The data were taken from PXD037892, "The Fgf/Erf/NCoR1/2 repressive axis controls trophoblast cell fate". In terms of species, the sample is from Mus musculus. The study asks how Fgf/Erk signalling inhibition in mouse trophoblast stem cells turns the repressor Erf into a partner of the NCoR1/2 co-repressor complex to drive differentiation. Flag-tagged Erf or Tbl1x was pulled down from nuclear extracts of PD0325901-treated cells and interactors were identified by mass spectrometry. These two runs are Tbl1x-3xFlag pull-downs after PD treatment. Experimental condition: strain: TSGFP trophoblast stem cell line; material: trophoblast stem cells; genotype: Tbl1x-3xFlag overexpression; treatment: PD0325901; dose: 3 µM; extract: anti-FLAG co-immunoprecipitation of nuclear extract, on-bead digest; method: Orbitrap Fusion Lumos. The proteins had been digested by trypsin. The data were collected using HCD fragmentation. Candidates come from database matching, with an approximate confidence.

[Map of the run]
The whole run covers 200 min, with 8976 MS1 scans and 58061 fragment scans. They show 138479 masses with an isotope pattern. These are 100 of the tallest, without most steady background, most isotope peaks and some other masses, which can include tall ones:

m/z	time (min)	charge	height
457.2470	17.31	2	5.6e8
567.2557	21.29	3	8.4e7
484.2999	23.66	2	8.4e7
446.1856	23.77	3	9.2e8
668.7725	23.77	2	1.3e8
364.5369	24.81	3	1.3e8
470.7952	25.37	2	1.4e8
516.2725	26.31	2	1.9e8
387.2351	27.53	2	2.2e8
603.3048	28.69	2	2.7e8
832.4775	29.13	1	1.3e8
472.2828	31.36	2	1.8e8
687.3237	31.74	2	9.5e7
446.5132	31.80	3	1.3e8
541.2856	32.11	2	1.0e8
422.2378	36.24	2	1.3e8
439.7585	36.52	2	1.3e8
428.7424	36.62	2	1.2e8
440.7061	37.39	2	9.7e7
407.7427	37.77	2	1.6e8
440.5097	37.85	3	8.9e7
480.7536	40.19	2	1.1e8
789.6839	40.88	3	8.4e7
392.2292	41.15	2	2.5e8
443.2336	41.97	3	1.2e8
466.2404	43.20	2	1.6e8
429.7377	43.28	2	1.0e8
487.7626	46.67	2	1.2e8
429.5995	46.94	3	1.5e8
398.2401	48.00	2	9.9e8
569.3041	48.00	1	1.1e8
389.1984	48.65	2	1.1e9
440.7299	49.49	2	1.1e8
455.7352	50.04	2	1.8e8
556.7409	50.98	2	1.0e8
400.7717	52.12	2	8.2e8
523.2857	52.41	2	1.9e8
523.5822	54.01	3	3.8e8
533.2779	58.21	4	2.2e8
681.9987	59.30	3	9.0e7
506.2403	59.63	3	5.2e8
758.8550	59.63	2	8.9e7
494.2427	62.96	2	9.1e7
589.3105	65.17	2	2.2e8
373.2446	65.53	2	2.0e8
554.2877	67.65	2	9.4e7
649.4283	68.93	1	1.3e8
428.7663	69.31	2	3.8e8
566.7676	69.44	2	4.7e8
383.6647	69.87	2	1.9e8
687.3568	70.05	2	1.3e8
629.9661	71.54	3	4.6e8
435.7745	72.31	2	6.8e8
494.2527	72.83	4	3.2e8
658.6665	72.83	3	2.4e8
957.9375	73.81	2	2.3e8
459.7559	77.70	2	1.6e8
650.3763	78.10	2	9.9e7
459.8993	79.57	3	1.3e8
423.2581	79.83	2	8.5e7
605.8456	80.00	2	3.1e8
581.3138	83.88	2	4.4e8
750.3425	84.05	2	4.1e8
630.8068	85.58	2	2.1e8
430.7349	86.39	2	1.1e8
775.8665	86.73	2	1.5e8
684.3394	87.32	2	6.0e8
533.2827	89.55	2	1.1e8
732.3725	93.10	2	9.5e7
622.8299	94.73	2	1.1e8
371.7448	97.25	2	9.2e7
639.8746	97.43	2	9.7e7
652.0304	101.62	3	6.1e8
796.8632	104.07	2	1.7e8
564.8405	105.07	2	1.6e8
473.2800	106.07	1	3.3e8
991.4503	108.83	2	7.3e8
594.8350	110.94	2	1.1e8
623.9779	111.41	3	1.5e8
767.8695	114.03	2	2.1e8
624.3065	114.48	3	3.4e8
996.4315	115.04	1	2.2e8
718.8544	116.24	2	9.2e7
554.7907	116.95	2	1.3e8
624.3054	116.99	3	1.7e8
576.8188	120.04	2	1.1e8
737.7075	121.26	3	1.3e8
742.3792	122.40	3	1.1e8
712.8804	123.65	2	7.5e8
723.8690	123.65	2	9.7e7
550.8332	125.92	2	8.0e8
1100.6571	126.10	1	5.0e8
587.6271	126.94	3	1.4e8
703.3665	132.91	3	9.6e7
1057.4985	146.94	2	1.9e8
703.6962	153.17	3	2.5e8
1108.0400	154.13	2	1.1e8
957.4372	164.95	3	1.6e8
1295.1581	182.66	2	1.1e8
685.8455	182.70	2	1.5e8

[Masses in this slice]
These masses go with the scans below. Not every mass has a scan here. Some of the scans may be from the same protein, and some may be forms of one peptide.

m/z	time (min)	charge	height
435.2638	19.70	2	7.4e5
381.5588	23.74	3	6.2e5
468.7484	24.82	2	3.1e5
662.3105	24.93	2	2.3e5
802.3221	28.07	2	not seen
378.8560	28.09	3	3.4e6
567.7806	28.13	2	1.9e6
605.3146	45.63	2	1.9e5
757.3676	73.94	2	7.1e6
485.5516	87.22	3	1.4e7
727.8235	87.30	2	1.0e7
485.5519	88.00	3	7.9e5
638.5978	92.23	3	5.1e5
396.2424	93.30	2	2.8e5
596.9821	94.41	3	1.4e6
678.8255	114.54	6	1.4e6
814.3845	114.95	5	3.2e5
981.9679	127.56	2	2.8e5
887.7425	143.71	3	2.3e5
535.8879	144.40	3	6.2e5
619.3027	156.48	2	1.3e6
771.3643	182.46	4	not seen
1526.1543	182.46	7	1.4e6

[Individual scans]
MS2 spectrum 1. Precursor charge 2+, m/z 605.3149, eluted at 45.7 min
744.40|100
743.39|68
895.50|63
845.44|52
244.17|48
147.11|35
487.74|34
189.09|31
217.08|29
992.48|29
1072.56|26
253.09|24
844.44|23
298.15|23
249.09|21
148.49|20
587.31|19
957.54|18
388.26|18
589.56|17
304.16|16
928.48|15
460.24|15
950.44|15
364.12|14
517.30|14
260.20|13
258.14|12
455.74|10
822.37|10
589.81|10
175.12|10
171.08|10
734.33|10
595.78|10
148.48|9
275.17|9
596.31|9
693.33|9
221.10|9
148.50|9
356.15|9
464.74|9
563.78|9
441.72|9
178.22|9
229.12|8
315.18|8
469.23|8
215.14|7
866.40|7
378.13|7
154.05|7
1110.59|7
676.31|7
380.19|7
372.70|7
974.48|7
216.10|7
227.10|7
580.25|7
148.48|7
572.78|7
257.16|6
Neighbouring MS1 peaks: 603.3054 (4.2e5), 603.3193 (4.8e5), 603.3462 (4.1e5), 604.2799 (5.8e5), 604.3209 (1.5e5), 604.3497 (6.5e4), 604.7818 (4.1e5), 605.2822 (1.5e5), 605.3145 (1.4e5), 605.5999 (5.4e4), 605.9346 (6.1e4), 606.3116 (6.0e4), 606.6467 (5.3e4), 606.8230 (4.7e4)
Rank 1: HDAQQLQ[Deamidated]QLK
Reliability: 0.98
Assignments: y1 +K (147.11), y2 +L (260.20), y3 +Q (388.26), y4 +Q[Deamidated] (517.30), y8 (957.54), y9 +D (1072.56), b2 +HD (253.09), b5 +AQQ (580.25), b6 +L (693.33), b7 +Q[Deamidated] (822.37), b8 +Q (950.44), b6-NH3 (676.31), precursor-H2O++ (596.31)

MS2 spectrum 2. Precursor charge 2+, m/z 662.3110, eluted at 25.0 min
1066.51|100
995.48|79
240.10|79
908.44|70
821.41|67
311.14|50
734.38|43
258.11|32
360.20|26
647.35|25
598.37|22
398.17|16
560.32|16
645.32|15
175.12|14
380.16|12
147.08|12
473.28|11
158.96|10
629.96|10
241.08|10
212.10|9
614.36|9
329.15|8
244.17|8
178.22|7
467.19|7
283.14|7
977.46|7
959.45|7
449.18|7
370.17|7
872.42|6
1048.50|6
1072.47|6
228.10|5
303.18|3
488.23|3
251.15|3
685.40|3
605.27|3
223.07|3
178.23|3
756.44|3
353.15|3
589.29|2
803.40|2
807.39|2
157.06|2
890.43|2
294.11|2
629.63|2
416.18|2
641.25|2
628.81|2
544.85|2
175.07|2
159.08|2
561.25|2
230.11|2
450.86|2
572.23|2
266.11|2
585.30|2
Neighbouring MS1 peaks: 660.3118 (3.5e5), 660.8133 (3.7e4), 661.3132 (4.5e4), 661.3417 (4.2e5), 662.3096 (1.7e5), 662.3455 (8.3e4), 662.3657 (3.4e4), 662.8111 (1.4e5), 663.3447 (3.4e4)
Rank 1: EQASSSSSSLGQR
Reliability: 0.99
Assignments: y1 +R (175.12), y2 +Q (303.18), y3 +G (360.20), y4 +L (473.28), y5 +S (560.32), y6 +S (647.35), y7 +S (734.38), y8 +S (821.41), y9 +S (908.44), y10 +S (995.48), y11 +A (1066.51), b2 +EQ (258.11), b3 +A (329.15), b4 +S (416.18), y8-H2O (803.40), y9-H2O (890.43), y10-H2O (977.46), y11-H2O (1048.50), b2-H2O (240.10), b2-NH3 (241.08), b3-H2O (311.14), b4-H2O (398.17), b6-H2O (572.23), a2 (230.11), int. SS-CO (147.08), int. SS-H2O (157.06), int. AS (159.08), int. SS (175.07)

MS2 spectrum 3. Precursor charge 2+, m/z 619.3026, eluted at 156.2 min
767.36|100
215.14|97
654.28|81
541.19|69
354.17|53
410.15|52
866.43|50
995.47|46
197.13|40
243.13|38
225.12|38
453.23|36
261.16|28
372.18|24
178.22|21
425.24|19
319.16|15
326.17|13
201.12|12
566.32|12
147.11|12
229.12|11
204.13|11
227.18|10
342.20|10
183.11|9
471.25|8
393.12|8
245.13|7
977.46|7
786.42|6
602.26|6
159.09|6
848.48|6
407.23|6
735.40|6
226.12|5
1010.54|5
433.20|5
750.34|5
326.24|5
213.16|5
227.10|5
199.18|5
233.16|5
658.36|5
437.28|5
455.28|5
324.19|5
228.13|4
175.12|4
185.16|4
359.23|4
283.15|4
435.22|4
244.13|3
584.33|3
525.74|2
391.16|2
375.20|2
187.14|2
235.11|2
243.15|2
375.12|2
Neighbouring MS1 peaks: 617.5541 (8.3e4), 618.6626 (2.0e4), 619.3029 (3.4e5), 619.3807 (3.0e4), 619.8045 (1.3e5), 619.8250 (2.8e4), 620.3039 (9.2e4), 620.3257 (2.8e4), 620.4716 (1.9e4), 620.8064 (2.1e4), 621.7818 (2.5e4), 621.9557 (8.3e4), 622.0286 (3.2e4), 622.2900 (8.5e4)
Rank 1: ELEVLLMC[Methylthio]NK
Reliability: 0.99
Assignments: y1 +K (147.11), y2 +N (261.16), y3 +C[Methylthio] (410.15), y4 +M (541.19), y5 +L (654.28), y6 +L (767.36), y7 +V (866.43), y8 +E (995.47), b2 +EL (243.13), b3 +E (372.18), b4 +V (471.25), b5 +L (584.33), b8 +LMC[Methylthio] (977.46), y2-H2O (243.15), y2-NH3 (244.13), y3-NH3 (393.12), y6-NH3 (750.34), b2-H2O (225.12), b3-H2O (354.17), b4-H2O (453.23), b5-H2O (566.32), a2 (215.14), int. VL-CO (185.16), int. LL-CO (199.18), int. EV-CO (201.12), int. VL (213.16), int. LL (227.18), int. EV (229.12), int. LM (245.13), int. LEV-H2O (324.19), int. VLL (326.24), int. LEV (342.20), int. LEVL (455.28)

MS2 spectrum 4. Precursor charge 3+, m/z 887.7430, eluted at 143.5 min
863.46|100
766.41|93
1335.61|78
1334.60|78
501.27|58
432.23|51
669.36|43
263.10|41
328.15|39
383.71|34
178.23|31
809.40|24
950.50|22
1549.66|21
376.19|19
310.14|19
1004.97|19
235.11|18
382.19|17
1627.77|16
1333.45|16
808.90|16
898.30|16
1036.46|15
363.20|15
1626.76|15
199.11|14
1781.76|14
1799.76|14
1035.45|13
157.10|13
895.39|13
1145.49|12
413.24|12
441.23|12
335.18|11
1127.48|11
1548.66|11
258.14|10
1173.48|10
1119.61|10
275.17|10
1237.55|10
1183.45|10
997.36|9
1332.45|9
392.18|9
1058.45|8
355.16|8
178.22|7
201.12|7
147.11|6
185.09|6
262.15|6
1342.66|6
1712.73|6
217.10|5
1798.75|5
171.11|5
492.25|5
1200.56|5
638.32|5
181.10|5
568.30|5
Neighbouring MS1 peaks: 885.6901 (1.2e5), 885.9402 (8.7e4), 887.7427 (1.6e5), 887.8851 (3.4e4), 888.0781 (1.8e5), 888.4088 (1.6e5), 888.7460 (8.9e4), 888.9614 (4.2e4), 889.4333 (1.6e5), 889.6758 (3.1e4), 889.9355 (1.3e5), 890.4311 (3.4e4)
Rank 1: FDIYDPFHPTDEAYSPPPAPEQK
Reliability: 0.99
Assignments: y1 +K (147.11), y2 +Q (275.17), y4 +PE (501.27), y6 +PA (669.36), y6++ (335.18), y7 +P (766.41), y7++ (383.71), y8 +P (863.46), y8++ (432.23), y9 +S (950.50), y15 (1626.76), b2 +FD (263.10), b3 +I (376.19), b8 (1035.45), b13 (1548.66), b15 +YS (1798.75), y2-NH3 (258.14), b18-H2O++ (1036.46), a2 (235.11), int. SP-CO (157.10), int. PT-CO (171.11), int. PT-H2O (181.10), int. SP (185.09), int. PT (199.11), int. PEQ (355.16), int. PPPA (363.20), int. PFH (382.19), int. DIY (392.18), int. PPAPE (492.25), b13 13C (1549.66), y15 13C (1627.77)

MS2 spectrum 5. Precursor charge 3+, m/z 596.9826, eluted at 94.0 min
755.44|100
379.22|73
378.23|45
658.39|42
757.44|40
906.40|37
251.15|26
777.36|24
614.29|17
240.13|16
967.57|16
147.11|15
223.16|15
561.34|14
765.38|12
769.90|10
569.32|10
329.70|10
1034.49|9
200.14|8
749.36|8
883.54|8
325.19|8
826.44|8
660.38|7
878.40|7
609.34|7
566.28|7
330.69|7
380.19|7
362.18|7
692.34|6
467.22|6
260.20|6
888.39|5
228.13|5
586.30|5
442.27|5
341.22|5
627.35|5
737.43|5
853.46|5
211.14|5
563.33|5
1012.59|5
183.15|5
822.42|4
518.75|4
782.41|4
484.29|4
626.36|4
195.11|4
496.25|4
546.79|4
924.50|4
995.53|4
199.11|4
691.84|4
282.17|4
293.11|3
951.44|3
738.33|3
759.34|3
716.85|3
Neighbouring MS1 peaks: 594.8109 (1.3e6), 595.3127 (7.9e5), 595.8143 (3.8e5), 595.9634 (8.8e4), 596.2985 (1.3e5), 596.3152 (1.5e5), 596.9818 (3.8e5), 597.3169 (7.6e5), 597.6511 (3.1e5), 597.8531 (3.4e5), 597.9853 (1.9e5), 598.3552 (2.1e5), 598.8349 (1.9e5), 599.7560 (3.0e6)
Rank 1: HLESFYEKPPPGFIK
Reliability: 0.99
Assignments: y1 +K (147.11), y2 +I (260.20), y5 +PGF (561.34), y6 +P (658.39), y6++ (329.70), y7 +P (755.44), y7++ (378.23), y8 +K (883.54), y8++ (442.27), y9 +E (1012.59), y13++ (769.90), y14++ +L (826.44), b2 +HL (251.15), b3 +E (380.19), b4 +S (467.22), b5 +F (614.29), b6 +Y (777.36), b7 +E (906.40), b8 +K (1034.49), b9++ +P (566.28), b12++ +PPG (691.84), b13++ +F (765.38), b3-H2O (362.18), b6-H2O (759.34), b7-H2O (888.39), a2 (223.16), a5 (586.30), a6 (749.36), a7 (878.40), int. PP (195.11), int. YE (293.11), int. PPPGF (496.25), int. PPPGFI (609.34), b12++ 13C (692.34)

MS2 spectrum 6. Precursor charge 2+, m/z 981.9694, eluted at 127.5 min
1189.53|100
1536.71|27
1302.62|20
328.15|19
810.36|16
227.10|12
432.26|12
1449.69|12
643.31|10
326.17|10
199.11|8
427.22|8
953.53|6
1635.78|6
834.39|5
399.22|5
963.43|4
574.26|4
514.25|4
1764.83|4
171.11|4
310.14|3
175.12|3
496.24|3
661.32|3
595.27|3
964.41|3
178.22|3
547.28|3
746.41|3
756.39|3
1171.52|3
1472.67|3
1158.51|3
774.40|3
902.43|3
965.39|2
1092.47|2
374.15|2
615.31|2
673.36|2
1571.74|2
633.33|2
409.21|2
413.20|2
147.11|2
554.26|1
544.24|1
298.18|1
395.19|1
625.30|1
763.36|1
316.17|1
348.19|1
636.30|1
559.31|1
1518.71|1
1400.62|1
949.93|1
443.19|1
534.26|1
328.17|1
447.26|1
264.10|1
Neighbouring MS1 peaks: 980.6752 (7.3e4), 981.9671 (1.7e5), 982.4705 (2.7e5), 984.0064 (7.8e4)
Rank 1: TPEVSFLPEEASEDTGVR
Reliability: 0.99
Assignments: y1 +R (175.12), y4 +TGV (432.26), y5 +D (547.28), y7 +SE (763.36), y8 +A (834.39), y9 +E (963.43), y10 +E (1092.47), y11 +P (1189.53), y11++ (595.27), y12 +L (1302.62), y13 +F (1449.69), y14 +S (1536.71), y15 +V (1635.78), y16 +E (1764.83), b2 +TP (199.11), b3 +E (328.15), b4 +V (427.22), b5 +S (514.25), b6 +F (661.32), b7 +L (774.40), y11-H2O (1171.52), y14-H2O (1518.71), b3-H2O (310.14), b4-H2O (409.21), b5-H2O (496.24), b6-H2O (643.31), b7-H2O (756.39), a2 (171.11), a4 (399.22), a6 (633.33), a7 (746.41), int. PE (227.10), int. PEV (326.17), int. SFL (348.19), int. PEVS (413.20), int. VSFL (447.26), int. PEVSFL (673.36)

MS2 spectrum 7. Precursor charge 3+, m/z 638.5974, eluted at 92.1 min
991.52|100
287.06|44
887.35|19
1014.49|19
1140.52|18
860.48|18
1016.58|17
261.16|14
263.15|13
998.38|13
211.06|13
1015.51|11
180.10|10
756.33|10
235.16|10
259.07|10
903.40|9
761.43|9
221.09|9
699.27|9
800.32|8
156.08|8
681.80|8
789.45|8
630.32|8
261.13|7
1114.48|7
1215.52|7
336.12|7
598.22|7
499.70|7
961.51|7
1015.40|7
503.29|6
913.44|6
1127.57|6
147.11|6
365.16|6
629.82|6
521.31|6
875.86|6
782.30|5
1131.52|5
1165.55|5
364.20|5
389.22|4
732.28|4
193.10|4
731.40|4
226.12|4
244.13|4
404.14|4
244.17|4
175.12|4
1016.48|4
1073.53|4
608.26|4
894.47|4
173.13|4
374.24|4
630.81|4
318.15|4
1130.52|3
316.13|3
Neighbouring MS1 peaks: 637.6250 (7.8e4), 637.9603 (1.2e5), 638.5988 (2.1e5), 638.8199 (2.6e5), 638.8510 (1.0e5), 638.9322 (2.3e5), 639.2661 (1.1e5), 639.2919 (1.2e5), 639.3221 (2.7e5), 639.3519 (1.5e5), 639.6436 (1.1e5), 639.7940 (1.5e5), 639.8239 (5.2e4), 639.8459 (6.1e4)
Rank 1: YGDSEFTVQSTTGHC[Methylthio]VH
Reliability: 0.99
Assignments: y1 +H (156.08), y3 +C[Methylthio]V (404.14), y5 +GH (598.22), y8 +STT (887.35), y9 +Q (1015.40), y11++ +TV (608.26), y12++ +F (681.80), y16++ (875.86), b2 +YG (221.09), b3 +D (336.12), b6 +SEF (699.27), b7 +T (800.32), b10 +VQS (1114.48), b11 +T (1215.52), y9-NH3 (998.38), y9-NH3++ (499.70), b7-H2O (782.30), a2 (193.10)

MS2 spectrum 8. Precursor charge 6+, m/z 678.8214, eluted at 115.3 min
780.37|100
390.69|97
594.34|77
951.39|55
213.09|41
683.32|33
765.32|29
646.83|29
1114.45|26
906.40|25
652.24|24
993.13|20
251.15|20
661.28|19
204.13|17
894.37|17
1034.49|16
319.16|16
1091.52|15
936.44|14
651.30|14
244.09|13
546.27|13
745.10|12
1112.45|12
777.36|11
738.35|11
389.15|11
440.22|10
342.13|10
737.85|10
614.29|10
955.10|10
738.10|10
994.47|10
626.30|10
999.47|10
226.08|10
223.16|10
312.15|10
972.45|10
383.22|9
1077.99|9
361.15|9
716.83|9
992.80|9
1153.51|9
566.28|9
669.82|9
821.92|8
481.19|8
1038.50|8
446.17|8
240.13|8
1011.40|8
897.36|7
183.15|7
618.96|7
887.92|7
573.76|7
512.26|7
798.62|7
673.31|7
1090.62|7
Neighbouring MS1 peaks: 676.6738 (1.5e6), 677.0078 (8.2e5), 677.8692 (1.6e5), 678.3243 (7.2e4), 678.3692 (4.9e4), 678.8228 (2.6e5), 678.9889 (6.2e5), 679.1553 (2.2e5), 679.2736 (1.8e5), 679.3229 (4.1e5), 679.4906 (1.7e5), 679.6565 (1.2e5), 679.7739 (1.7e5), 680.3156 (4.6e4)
Rank 1: HLESFYEKPPPGFIKEDETKPEDC[Methylthio]IPDVPGNEHAR picked at isotope +1
Reliability: 0.90
Assignments: y3 +HAR (383.22), y4 +E (512.26), y5 +N (626.30), y6 +G (683.32), y7 +P (780.37), y7++ (390.69), y8++ +V (440.22), y9 +D (994.47), y10 +P (1091.52), y10++ (546.27), b2 +HL (251.15), b5 +ESF (614.29), b6 +Y (777.36), b7 +E (906.40), b8 +K (1034.49), b9++ +P (566.28), b14++ (821.92), b24+++ (955.10), b25+++ +I (992.80), a2 (223.16), int. PD (213.09), int. NE-H2O (226.08), int. NE (244.09), int. PDV (312.15), int. PED (342.13), b25+++ 13C (993.13)

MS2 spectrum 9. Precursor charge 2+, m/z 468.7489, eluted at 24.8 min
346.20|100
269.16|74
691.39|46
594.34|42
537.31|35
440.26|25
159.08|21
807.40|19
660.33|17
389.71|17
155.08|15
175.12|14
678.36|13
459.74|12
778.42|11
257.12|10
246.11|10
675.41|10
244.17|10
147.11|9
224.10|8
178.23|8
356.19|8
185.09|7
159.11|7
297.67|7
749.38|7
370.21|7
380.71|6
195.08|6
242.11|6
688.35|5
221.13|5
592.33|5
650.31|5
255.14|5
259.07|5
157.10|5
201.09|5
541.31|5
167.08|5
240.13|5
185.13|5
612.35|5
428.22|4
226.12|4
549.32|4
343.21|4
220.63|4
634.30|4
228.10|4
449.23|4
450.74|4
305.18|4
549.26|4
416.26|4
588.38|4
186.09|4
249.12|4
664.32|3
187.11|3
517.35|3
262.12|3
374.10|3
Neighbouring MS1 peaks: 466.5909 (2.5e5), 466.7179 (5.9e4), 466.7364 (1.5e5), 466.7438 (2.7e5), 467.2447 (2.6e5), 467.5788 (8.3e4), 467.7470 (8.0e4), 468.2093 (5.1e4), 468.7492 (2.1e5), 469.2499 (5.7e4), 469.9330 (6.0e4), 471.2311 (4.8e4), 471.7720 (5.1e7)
Rank 1: SASPGPPPAR
Reliability: 0.99
Assignments: y1 +R (175.12), y3 +PA (343.21), y4 +P (440.26), y5 +P (537.31), y5++ (269.16), y6 +G (594.34), y6++ (297.67), y7 +P (691.39), y7++ (346.20), y8 +S (778.42), y8++ (389.71), b2 +SA (159.08), b3 +S (246.11), y8-H2O++ (380.71), b3-H2O (228.10), int. PG (155.08), int. SP-CO (157.10), int. SP-H2O (167.08), int. SP (185.09), int. SPG-H2O (224.10), int. SPG (242.11)
Apparently also in the isolation window: GRDVIAQSQSGTGK, charge 3, m/z 468.58; its peaks: y1 (147.11), y3 (305.18), b4 (428.22), y5 (449.23), b5 (541.31), b6 (612.35), y7 (664.32)

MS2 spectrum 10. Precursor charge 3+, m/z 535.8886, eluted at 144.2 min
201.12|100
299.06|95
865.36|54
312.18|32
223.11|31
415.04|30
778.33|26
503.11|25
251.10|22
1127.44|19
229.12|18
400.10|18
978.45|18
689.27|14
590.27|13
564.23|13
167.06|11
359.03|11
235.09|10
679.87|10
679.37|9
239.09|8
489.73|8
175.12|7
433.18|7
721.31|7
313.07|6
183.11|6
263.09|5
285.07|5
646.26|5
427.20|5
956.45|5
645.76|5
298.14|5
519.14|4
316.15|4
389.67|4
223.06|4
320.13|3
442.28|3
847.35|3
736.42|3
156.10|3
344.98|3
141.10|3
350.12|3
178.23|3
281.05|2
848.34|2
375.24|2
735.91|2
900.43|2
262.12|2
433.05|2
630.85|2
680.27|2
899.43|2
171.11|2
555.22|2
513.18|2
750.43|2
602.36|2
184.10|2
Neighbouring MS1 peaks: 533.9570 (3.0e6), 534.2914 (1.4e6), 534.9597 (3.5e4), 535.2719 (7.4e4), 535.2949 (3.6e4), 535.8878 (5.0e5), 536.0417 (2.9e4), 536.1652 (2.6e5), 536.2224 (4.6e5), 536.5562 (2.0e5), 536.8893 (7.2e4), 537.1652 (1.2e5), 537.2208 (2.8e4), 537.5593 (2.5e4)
Rank 1: DLSYC[Methylthio]LSGMYDHR
Reliability: 0.99
Assignments: y1 +R (175.12), y2 +H (312.18), y3 +D (427.20), y4 +Y (590.27), y5 +M (721.31), y6 +G (778.33), y6++ (389.67), y7 +S (865.36), y7++ (433.18), y8 +L (978.45), y8++ (489.73), y9 +C[Methylthio] (1127.44), y9++ (564.23), y10++ +Y (645.76), y11++ +S (689.27), b2 +DL (229.12), b3 +S (316.15), y7-H2O (847.35), y7-NH3 (848.34), y9-H2O++ (555.22), y11-H2O++ (680.27), b3-H2O (298.14), a2 (201.12), int. SY-CO (223.11), int. C[Methylthio]L-CO (235.09), int. SY (251.10), int. C[Methylthio]L (263.09), int. YC[Methylthio]-CO (285.07), int. YC[Methylthio] (313.07), int. C[Methylthio]LS (350.12), int. SYC[Methylthio] (400.10), int. LSYC[Methylthio] (513.18), y10++ 13C (646.26)

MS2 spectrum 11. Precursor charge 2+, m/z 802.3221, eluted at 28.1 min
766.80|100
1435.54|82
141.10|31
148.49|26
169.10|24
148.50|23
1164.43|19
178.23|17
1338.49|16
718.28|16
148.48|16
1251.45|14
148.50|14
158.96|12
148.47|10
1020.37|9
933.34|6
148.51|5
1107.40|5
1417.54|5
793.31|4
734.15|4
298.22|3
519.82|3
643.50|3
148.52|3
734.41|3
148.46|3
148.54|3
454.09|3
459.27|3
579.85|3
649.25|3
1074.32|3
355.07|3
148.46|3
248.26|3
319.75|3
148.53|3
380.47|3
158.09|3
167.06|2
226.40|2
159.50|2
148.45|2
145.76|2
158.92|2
Rank 1: APPSSGSSSSSSSC[Methylthio]SSR
Reliability: 0.99
Assignments: y9 (933.34), y10 +S (1020.37), y11 +S (1107.40), y12 +G (1164.43), y13 +S (1251.45), y14 +S (1338.49), y15 +P (1435.54), y15++ (718.28), y16++ +P (766.80), b2 +AP (169.10), y1-NH3 (158.09), y15-H2O (1417.54), a2 (141.10), precursor-H2O++ (793.31)

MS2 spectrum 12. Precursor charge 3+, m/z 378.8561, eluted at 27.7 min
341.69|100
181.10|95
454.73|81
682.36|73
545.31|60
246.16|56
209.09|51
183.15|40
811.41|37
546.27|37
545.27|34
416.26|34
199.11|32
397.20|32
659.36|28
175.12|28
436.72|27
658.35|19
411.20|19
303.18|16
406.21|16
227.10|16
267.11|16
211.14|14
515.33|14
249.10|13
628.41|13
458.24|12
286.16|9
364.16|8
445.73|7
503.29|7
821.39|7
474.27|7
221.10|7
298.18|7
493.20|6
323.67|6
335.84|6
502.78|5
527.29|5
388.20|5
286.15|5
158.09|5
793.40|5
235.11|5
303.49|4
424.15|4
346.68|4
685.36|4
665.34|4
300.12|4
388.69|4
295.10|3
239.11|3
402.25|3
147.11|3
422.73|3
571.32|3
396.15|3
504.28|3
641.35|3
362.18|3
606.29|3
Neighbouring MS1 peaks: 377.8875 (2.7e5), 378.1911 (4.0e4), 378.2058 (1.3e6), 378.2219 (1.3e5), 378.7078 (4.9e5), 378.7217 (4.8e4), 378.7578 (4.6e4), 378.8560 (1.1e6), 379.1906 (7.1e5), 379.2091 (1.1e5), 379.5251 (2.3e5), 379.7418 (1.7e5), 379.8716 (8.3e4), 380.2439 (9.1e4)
Rank 1: EPPEHELQR
Reliability: 0.99
Assignments: y1 +R (175.12), y2 +Q (303.18), y3 +L (416.26), y4 +E (545.31), y5 +H (682.36), y5++ (341.69), y6 +E (811.41), y6++ (406.21), y7++ +P (454.73), y7+++ (303.49), y8+++ +P (335.84), b2 +EP (227.10), y1-NH3 (158.09), y2-NH3 (286.15), y4-H2O (527.29), y5-NH3 (665.34), y6-H2O (793.40), y6-H2O++ (397.20), y7-H2O++ (445.73), b2-H2O (209.09), a2 (199.11), int. EH-CO (239.11), int. EH-H2O (249.10), int. EH (267.11), int. PEH (364.16), int. EHE (396.15), int. PEHE (493.20), int. PEHEL (606.29)

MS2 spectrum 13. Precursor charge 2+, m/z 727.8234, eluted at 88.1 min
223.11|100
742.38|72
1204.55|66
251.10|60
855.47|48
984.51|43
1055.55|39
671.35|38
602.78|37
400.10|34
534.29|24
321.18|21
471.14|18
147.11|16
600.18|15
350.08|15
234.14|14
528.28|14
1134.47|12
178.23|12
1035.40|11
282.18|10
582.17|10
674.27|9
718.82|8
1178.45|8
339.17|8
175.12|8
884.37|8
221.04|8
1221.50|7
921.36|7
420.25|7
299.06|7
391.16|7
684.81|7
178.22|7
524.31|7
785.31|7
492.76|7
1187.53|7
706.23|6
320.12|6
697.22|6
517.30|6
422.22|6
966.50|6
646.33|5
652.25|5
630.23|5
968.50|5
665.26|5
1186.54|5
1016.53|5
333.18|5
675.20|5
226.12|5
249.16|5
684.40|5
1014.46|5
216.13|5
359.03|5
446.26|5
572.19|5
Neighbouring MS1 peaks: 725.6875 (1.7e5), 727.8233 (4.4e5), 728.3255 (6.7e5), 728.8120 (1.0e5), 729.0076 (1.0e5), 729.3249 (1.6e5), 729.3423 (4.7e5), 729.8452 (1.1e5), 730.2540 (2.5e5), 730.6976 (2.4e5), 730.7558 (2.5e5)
Rank 1: SYC[Methylthio]AEIAHNVSSK
Reliability: 0.99
Assignments: y1 +K (147.11), y2 +S (234.14), y3 +S (321.18), y4 +V (420.25), y5 +N (534.29), y6 +H (671.35), y7 +A (742.38), y8 +I (855.47), y9 +E (984.51), y9++ (492.76), y10 +A (1055.55), y10++ (528.28), y11 +C[Methylthio] (1204.55), y11++ (602.78), b2 +SY (251.10), b3 +C[Methylthio] (400.10), b4 +A (471.14), b5 +E (600.18), b8 +IAH (921.36), b9 +N (1035.40), b10 +V (1134.47), b11 +S (1221.50), y2-H2O (216.13), y9-H2O (966.50), y11-H2O (1186.54), y11-NH3 (1187.53), b5-H2O (582.17), a2 (223.11), a5 (572.19), precursor-H2O++ (718.82), int. C[Methylthio]A (221.04), int. C[Methylthio]AE (350.08), int. AHNV (422.22)

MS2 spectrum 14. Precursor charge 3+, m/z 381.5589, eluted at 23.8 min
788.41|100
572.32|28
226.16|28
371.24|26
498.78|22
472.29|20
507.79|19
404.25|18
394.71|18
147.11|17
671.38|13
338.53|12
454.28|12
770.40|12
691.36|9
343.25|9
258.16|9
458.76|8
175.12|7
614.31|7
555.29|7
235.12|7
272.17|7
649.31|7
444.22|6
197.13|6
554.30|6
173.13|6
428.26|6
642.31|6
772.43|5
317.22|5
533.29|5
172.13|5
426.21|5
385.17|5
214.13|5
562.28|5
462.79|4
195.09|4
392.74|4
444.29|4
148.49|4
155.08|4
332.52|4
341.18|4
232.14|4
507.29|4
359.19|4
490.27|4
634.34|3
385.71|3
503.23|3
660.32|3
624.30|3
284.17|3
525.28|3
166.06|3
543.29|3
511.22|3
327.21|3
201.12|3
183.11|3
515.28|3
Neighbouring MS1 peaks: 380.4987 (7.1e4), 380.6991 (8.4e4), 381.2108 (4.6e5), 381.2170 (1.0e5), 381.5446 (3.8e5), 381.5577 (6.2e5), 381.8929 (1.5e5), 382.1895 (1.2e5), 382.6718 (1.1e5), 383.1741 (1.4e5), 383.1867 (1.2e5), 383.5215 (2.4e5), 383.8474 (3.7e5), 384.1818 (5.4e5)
Rank 1: RTITVGRPDK
Reliability: 0.99
Assignments: y1 +K (147.11), y3 +PD (359.19), y5 +GR (572.32), y6 +V (671.38), y7 +T (772.43), b2 +RT (258.16), b3 +I (371.24), b4 +T (472.29), b7++ +VGR (392.74), b9++ +PD (498.78), y3-H2O (341.18), y5-H2O (554.30), y5-NH3 (555.29), b4-H2O (454.28), b9-NH3++ (490.27), a3 (343.25), a4 (444.29), int. GRPD (426.21)
Apparently also in the isolation window: GAPKPGTESGLK, charge 3, m/z 381.21; its peaks: y3 (317.22), y4 (404.25), y5 (533.29), y6 (634.34), y7 (691.36), y8 (788.41)

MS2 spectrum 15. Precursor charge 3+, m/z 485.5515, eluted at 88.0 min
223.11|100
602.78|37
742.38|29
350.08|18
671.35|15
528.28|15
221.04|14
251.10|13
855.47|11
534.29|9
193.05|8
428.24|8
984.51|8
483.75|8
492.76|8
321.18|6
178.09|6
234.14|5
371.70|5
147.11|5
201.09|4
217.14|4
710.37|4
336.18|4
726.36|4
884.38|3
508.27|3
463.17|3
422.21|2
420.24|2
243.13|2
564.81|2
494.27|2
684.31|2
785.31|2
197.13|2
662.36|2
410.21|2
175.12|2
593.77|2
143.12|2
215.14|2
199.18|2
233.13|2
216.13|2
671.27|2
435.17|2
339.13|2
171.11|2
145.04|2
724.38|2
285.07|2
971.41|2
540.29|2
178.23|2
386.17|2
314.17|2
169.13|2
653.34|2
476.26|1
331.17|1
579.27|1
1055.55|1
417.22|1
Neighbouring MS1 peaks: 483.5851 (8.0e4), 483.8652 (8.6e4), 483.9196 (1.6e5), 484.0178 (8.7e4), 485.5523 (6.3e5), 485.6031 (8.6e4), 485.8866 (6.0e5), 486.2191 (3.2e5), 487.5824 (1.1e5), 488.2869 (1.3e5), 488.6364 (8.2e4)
Same neutral mass as scan 13, in a different charge state and at about the same time. The peaks in common include that scan's y6, y7, y8, y9, y9++, y10, y10++ and y11++.
Rank 1: SYC[Methylthio]AEIAHNVSSK
Reliability: 0.99
Assignments: y1 +K (147.11), y2 +S (234.14), y3 +S (321.18), y4 +V (420.24), y5 +N (534.29), y6 +H (671.35), y6++ (336.18), y7 +A (742.38), y7++ (371.70), y8 +I (855.47), y8++ (428.24), y9 +E (984.51), y9++ (492.76), y10 +A (1055.55), y10++ (528.28), y11++ +C[Methylthio] (602.78), y12++ +Y (684.31), b2 +SY (251.10), y2-H2O (216.13), y6-H2O (653.34), y7-H2O (724.38), y9-H2O++ (483.75), y11-H2O++ (593.77), a2 (223.11), int. C[Methylthio]A-CO (193.05), int. AE (201.09), int. EI-CO (215.14), int. C[Methylthio]A (221.04), int. EI (243.13), int. AEI (314.17), int. C[Methylthio]AE (350.08), int. AHNV (422.21), int. C[Methylthio]AEI (463.17)

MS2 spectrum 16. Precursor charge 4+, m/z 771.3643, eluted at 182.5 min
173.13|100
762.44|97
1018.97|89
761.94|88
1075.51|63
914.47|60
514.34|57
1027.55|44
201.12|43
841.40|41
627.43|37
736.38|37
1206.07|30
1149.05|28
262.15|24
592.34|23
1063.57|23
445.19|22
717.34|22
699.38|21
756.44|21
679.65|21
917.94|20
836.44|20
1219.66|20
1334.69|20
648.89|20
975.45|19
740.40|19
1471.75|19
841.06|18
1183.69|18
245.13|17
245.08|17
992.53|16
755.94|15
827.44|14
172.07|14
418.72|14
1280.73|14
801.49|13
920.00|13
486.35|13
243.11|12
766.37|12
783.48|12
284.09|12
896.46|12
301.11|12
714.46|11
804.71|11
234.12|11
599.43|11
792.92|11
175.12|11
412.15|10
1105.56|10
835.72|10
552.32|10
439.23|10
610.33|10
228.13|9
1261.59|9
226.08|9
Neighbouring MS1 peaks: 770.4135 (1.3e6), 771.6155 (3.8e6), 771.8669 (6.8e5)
Rank 1: SIEDVQNFLSDC[Methylthio]TIHDGVAGVHFIYTR
Reliability: 0.99
Assignments: y1 +R (175.12), y3 +YT (439.23), y4 +I (552.32), y5 +F (699.38), y6 +H (836.44), y6++ (418.72), y8 +GV (992.53), y9 +A (1063.57), y11 +GV (1219.66), y11++ (610.33), y12 +D (1334.69), y13 +H (1471.75), y13++ (736.38), y14++ +I (792.92), y16++ +C[Methylthio]T (917.94), y17++ +D (975.45), y18++ +S (1018.97), y18+++ (679.65), y19++ +L (1075.51), y19+++ (717.34), y20++ +F (1149.05), y20+++ (766.37), y21++ +N (1206.07), b2 +SI (201.12), b4 +ED (445.19), y22-NH3++ (1261.59), a2 (173.13), int. VQ (228.13), int. QN (243.11), int. ED (245.08)

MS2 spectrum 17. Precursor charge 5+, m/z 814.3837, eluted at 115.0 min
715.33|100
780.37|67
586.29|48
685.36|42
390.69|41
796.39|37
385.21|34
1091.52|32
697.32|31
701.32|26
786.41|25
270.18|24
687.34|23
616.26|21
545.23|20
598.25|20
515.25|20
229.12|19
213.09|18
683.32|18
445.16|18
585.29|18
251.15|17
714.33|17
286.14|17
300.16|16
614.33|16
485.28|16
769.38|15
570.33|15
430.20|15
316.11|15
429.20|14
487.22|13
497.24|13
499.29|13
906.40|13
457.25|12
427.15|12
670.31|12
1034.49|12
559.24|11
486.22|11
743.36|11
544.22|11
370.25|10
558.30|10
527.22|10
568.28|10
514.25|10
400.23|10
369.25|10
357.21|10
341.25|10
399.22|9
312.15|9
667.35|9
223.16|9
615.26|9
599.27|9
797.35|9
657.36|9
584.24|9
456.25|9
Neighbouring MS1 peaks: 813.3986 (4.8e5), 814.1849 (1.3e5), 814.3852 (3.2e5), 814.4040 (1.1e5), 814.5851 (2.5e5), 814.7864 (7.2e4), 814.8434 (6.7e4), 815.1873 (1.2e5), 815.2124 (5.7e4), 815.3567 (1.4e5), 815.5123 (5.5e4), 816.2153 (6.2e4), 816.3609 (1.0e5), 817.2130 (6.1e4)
Rank 1: HLESFYEKPPPGFIKEDETKPEDC[Methylthio]IPDVPGNEHAR picked at isotope +1
Reliability: 0.60
Assignments: y6 (683.32), y7 +P (780.37), y7++ (390.69), y10 +PDV (1091.52), b2 +HL (251.15), b7 (906.40), b8 +K (1034.49), a2 (223.16)

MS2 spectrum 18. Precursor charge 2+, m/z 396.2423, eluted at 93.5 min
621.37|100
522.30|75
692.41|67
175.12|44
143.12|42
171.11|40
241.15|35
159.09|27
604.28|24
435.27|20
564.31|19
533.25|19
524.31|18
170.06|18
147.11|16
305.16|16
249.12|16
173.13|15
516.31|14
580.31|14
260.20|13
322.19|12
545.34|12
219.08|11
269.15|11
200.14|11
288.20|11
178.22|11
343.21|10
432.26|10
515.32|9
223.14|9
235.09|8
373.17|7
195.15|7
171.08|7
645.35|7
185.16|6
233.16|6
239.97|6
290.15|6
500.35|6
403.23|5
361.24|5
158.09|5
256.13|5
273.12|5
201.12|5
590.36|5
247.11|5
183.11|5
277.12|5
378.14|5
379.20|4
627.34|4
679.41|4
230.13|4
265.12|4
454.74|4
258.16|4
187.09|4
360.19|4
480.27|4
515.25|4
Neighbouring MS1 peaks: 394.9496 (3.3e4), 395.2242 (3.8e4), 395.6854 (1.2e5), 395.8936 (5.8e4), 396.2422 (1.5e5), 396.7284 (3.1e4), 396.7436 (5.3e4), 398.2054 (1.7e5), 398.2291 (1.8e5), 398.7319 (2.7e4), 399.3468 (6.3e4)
Rank 1: VAVSLFR
Reliability: 0.99
Assignments: y1 +R (175.12), y2 +F (322.19), y3 +L (435.27), y4 +S (522.30), y5 +V (621.37), y6 +A (692.41), b2 +VA (171.11), y1-NH3 (158.09), y2-NH3 (305.16), a2 (143.12), int. SL-CO (173.13), int. SL-H2O (183.11), int. SL (201.12)

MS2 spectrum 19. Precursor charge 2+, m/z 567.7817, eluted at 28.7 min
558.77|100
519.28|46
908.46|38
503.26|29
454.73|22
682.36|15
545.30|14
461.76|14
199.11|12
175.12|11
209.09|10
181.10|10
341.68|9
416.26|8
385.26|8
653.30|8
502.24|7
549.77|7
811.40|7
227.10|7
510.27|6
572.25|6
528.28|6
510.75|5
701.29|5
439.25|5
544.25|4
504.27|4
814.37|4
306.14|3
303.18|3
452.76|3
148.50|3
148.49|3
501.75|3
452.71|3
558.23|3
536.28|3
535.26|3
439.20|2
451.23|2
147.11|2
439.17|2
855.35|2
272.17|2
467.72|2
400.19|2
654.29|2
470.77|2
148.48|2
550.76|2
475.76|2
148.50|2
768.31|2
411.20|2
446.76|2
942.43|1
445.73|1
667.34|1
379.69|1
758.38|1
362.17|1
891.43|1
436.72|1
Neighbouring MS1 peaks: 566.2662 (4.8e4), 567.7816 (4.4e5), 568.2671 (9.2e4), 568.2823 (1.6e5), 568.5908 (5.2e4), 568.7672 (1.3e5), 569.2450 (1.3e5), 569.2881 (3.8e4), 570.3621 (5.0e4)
The same neutral mass as scan 12, in a different charge state. Shared peaks include scan 12's y1, y2, y3, y4, y5, y5++, y6 and y7++.
Rank 1: EPPEHELQR
Reliability: 0.99
Assignments: y1 +R (175.12), y2 +Q (303.18), y3 +L (416.26), y4 +E (545.30), y5 +H (682.36), y5++ (341.68), y6 +E (811.40), y7 +P (908.46), y7++ (454.73), y8++ +P (503.26), b2 +EP (227.10), y7-NH3 (891.43), y7-H2O++ (445.73), b2-H2O (209.09), b3-H2O (306.14), b5-H2O (572.25), b6-H2O (701.29), b7-H2O (814.37), b8-H2O (942.43), a2 (199.11), precursor-H2O++ (558.77)

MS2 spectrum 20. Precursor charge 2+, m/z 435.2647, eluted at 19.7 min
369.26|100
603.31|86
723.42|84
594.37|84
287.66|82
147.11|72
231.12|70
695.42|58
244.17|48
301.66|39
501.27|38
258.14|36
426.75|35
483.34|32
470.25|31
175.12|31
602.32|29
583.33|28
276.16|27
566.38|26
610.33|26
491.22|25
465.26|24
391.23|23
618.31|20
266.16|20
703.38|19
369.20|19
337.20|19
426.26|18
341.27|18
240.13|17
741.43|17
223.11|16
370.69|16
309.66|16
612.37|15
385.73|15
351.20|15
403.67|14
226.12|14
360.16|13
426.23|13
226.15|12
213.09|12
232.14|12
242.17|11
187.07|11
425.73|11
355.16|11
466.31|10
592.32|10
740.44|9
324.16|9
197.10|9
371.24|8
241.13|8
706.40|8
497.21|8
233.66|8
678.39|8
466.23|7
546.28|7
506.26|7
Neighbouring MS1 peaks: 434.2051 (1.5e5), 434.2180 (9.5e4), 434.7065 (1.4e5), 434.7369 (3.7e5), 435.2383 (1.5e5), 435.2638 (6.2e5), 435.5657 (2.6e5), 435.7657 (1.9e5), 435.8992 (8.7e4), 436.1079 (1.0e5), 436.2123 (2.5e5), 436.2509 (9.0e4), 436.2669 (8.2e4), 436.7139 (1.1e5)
Rank 1: RVLPQEK
Reliability: 0.95
Assignments: y1 +K (147.11), y2 +E (276.16), y4 +PQ (501.27), b3 +RVL (369.26), b4 +P (466.31), b4++ (233.66), b5 +Q (594.37), b6 +E (723.42), y2-H2O (258.14), a3 (341.27), a5 (566.38), a6 (695.42), precursor-H2O++ (426.26), precursor-NH3++ (426.75), int. PQE (355.16)

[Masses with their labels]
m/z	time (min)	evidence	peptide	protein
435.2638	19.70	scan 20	RVLPQEK	Tdp1
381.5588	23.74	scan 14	RTITVGRPDK	Scaf1
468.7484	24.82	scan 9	SASPGPPPAR	Scaf1
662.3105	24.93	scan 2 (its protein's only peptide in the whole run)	EQASSSSSSLGQR	Pwwp4a (rests on one peptide)
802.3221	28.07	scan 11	APPSSGSSSSSSSC[Methylthio]SSR	Scaf1
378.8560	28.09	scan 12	EPPEHELQR	rp9
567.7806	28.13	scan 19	EPPEHELQR	rp9
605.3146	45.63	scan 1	HDAQQLQ[Deamidated]QLK	rp9
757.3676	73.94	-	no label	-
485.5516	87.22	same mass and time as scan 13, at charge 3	SYC[Methylthio]AEIAHNVSSK	Rpl32
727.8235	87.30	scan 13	SYC[Methylthio]AEIAHNVSSK	Rpl32
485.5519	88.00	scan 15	SYC[Methylthio]AEIAHNVSSK	Rpl32
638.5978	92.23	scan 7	YGDSEFTVQSTTGHC[Methylthio]VH	Hnrnpf
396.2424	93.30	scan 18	VAVSLFR	Scaf1
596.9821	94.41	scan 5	HLESFYEKPPPGFIK	rp9
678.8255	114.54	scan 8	HLESFYEKPPPGFIKEDETKPEDC[Methylthio]IPDVPGNEHAR picked at isotope +1	rp9
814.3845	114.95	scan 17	HLESFYEKPPPGFIKEDETKPEDC[Methylthio]IPDVPGNEHAR picked at isotope +1 (uncertain)	rp9, if the peptide is right
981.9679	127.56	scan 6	TPEVSFLPEEASEDTGVR	Scaf1
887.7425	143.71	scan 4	FDIYDPFHPTDEAYSPPPAPEQK	Scaf1
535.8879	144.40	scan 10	DLSYC[Methylthio]LSGMYDHR	Hnrnpf
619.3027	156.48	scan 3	ELEVLLMC[Methylthio]NK	Rpl32
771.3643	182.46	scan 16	SIEDVQNFLSDC[Methylthio]TIHDGVAGVHFIYTR	Hnrnpf
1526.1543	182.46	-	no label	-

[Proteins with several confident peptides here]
- Scans 1, 5, 8, 12 and 19: 4 peptides of Retinitis pigmentosa 9 protein homolog (rp9, P97762). These scans cover residues 12-20 and 29-73 of its 213 residues. Scan 17 may belong here too.
- Scans 3, 13 and 15: 2 peptides of Large ribosomal subunit protein eL32 (Rpl32, P62911). These scans cover residues 84-106 of its 135 residues.
- Scans 4, 6, 9, 11, 14 and 18: 6 peptides of Splicing factor, arginine/serine-rich 19 (Scaf1, Q5U4C3). These scans cover residues 226-248, 398-404, 491-500, 660-669, 760-776 and 948-965 of its 1256 residues.
- Scans 7, 10 and 16: 3 peptides of Heterogeneous nuclear ribonucleoprotein F (Hnrnpf, Q9Z2X1). These scans cover residues 23-49 and 263-292 of its 415 residues.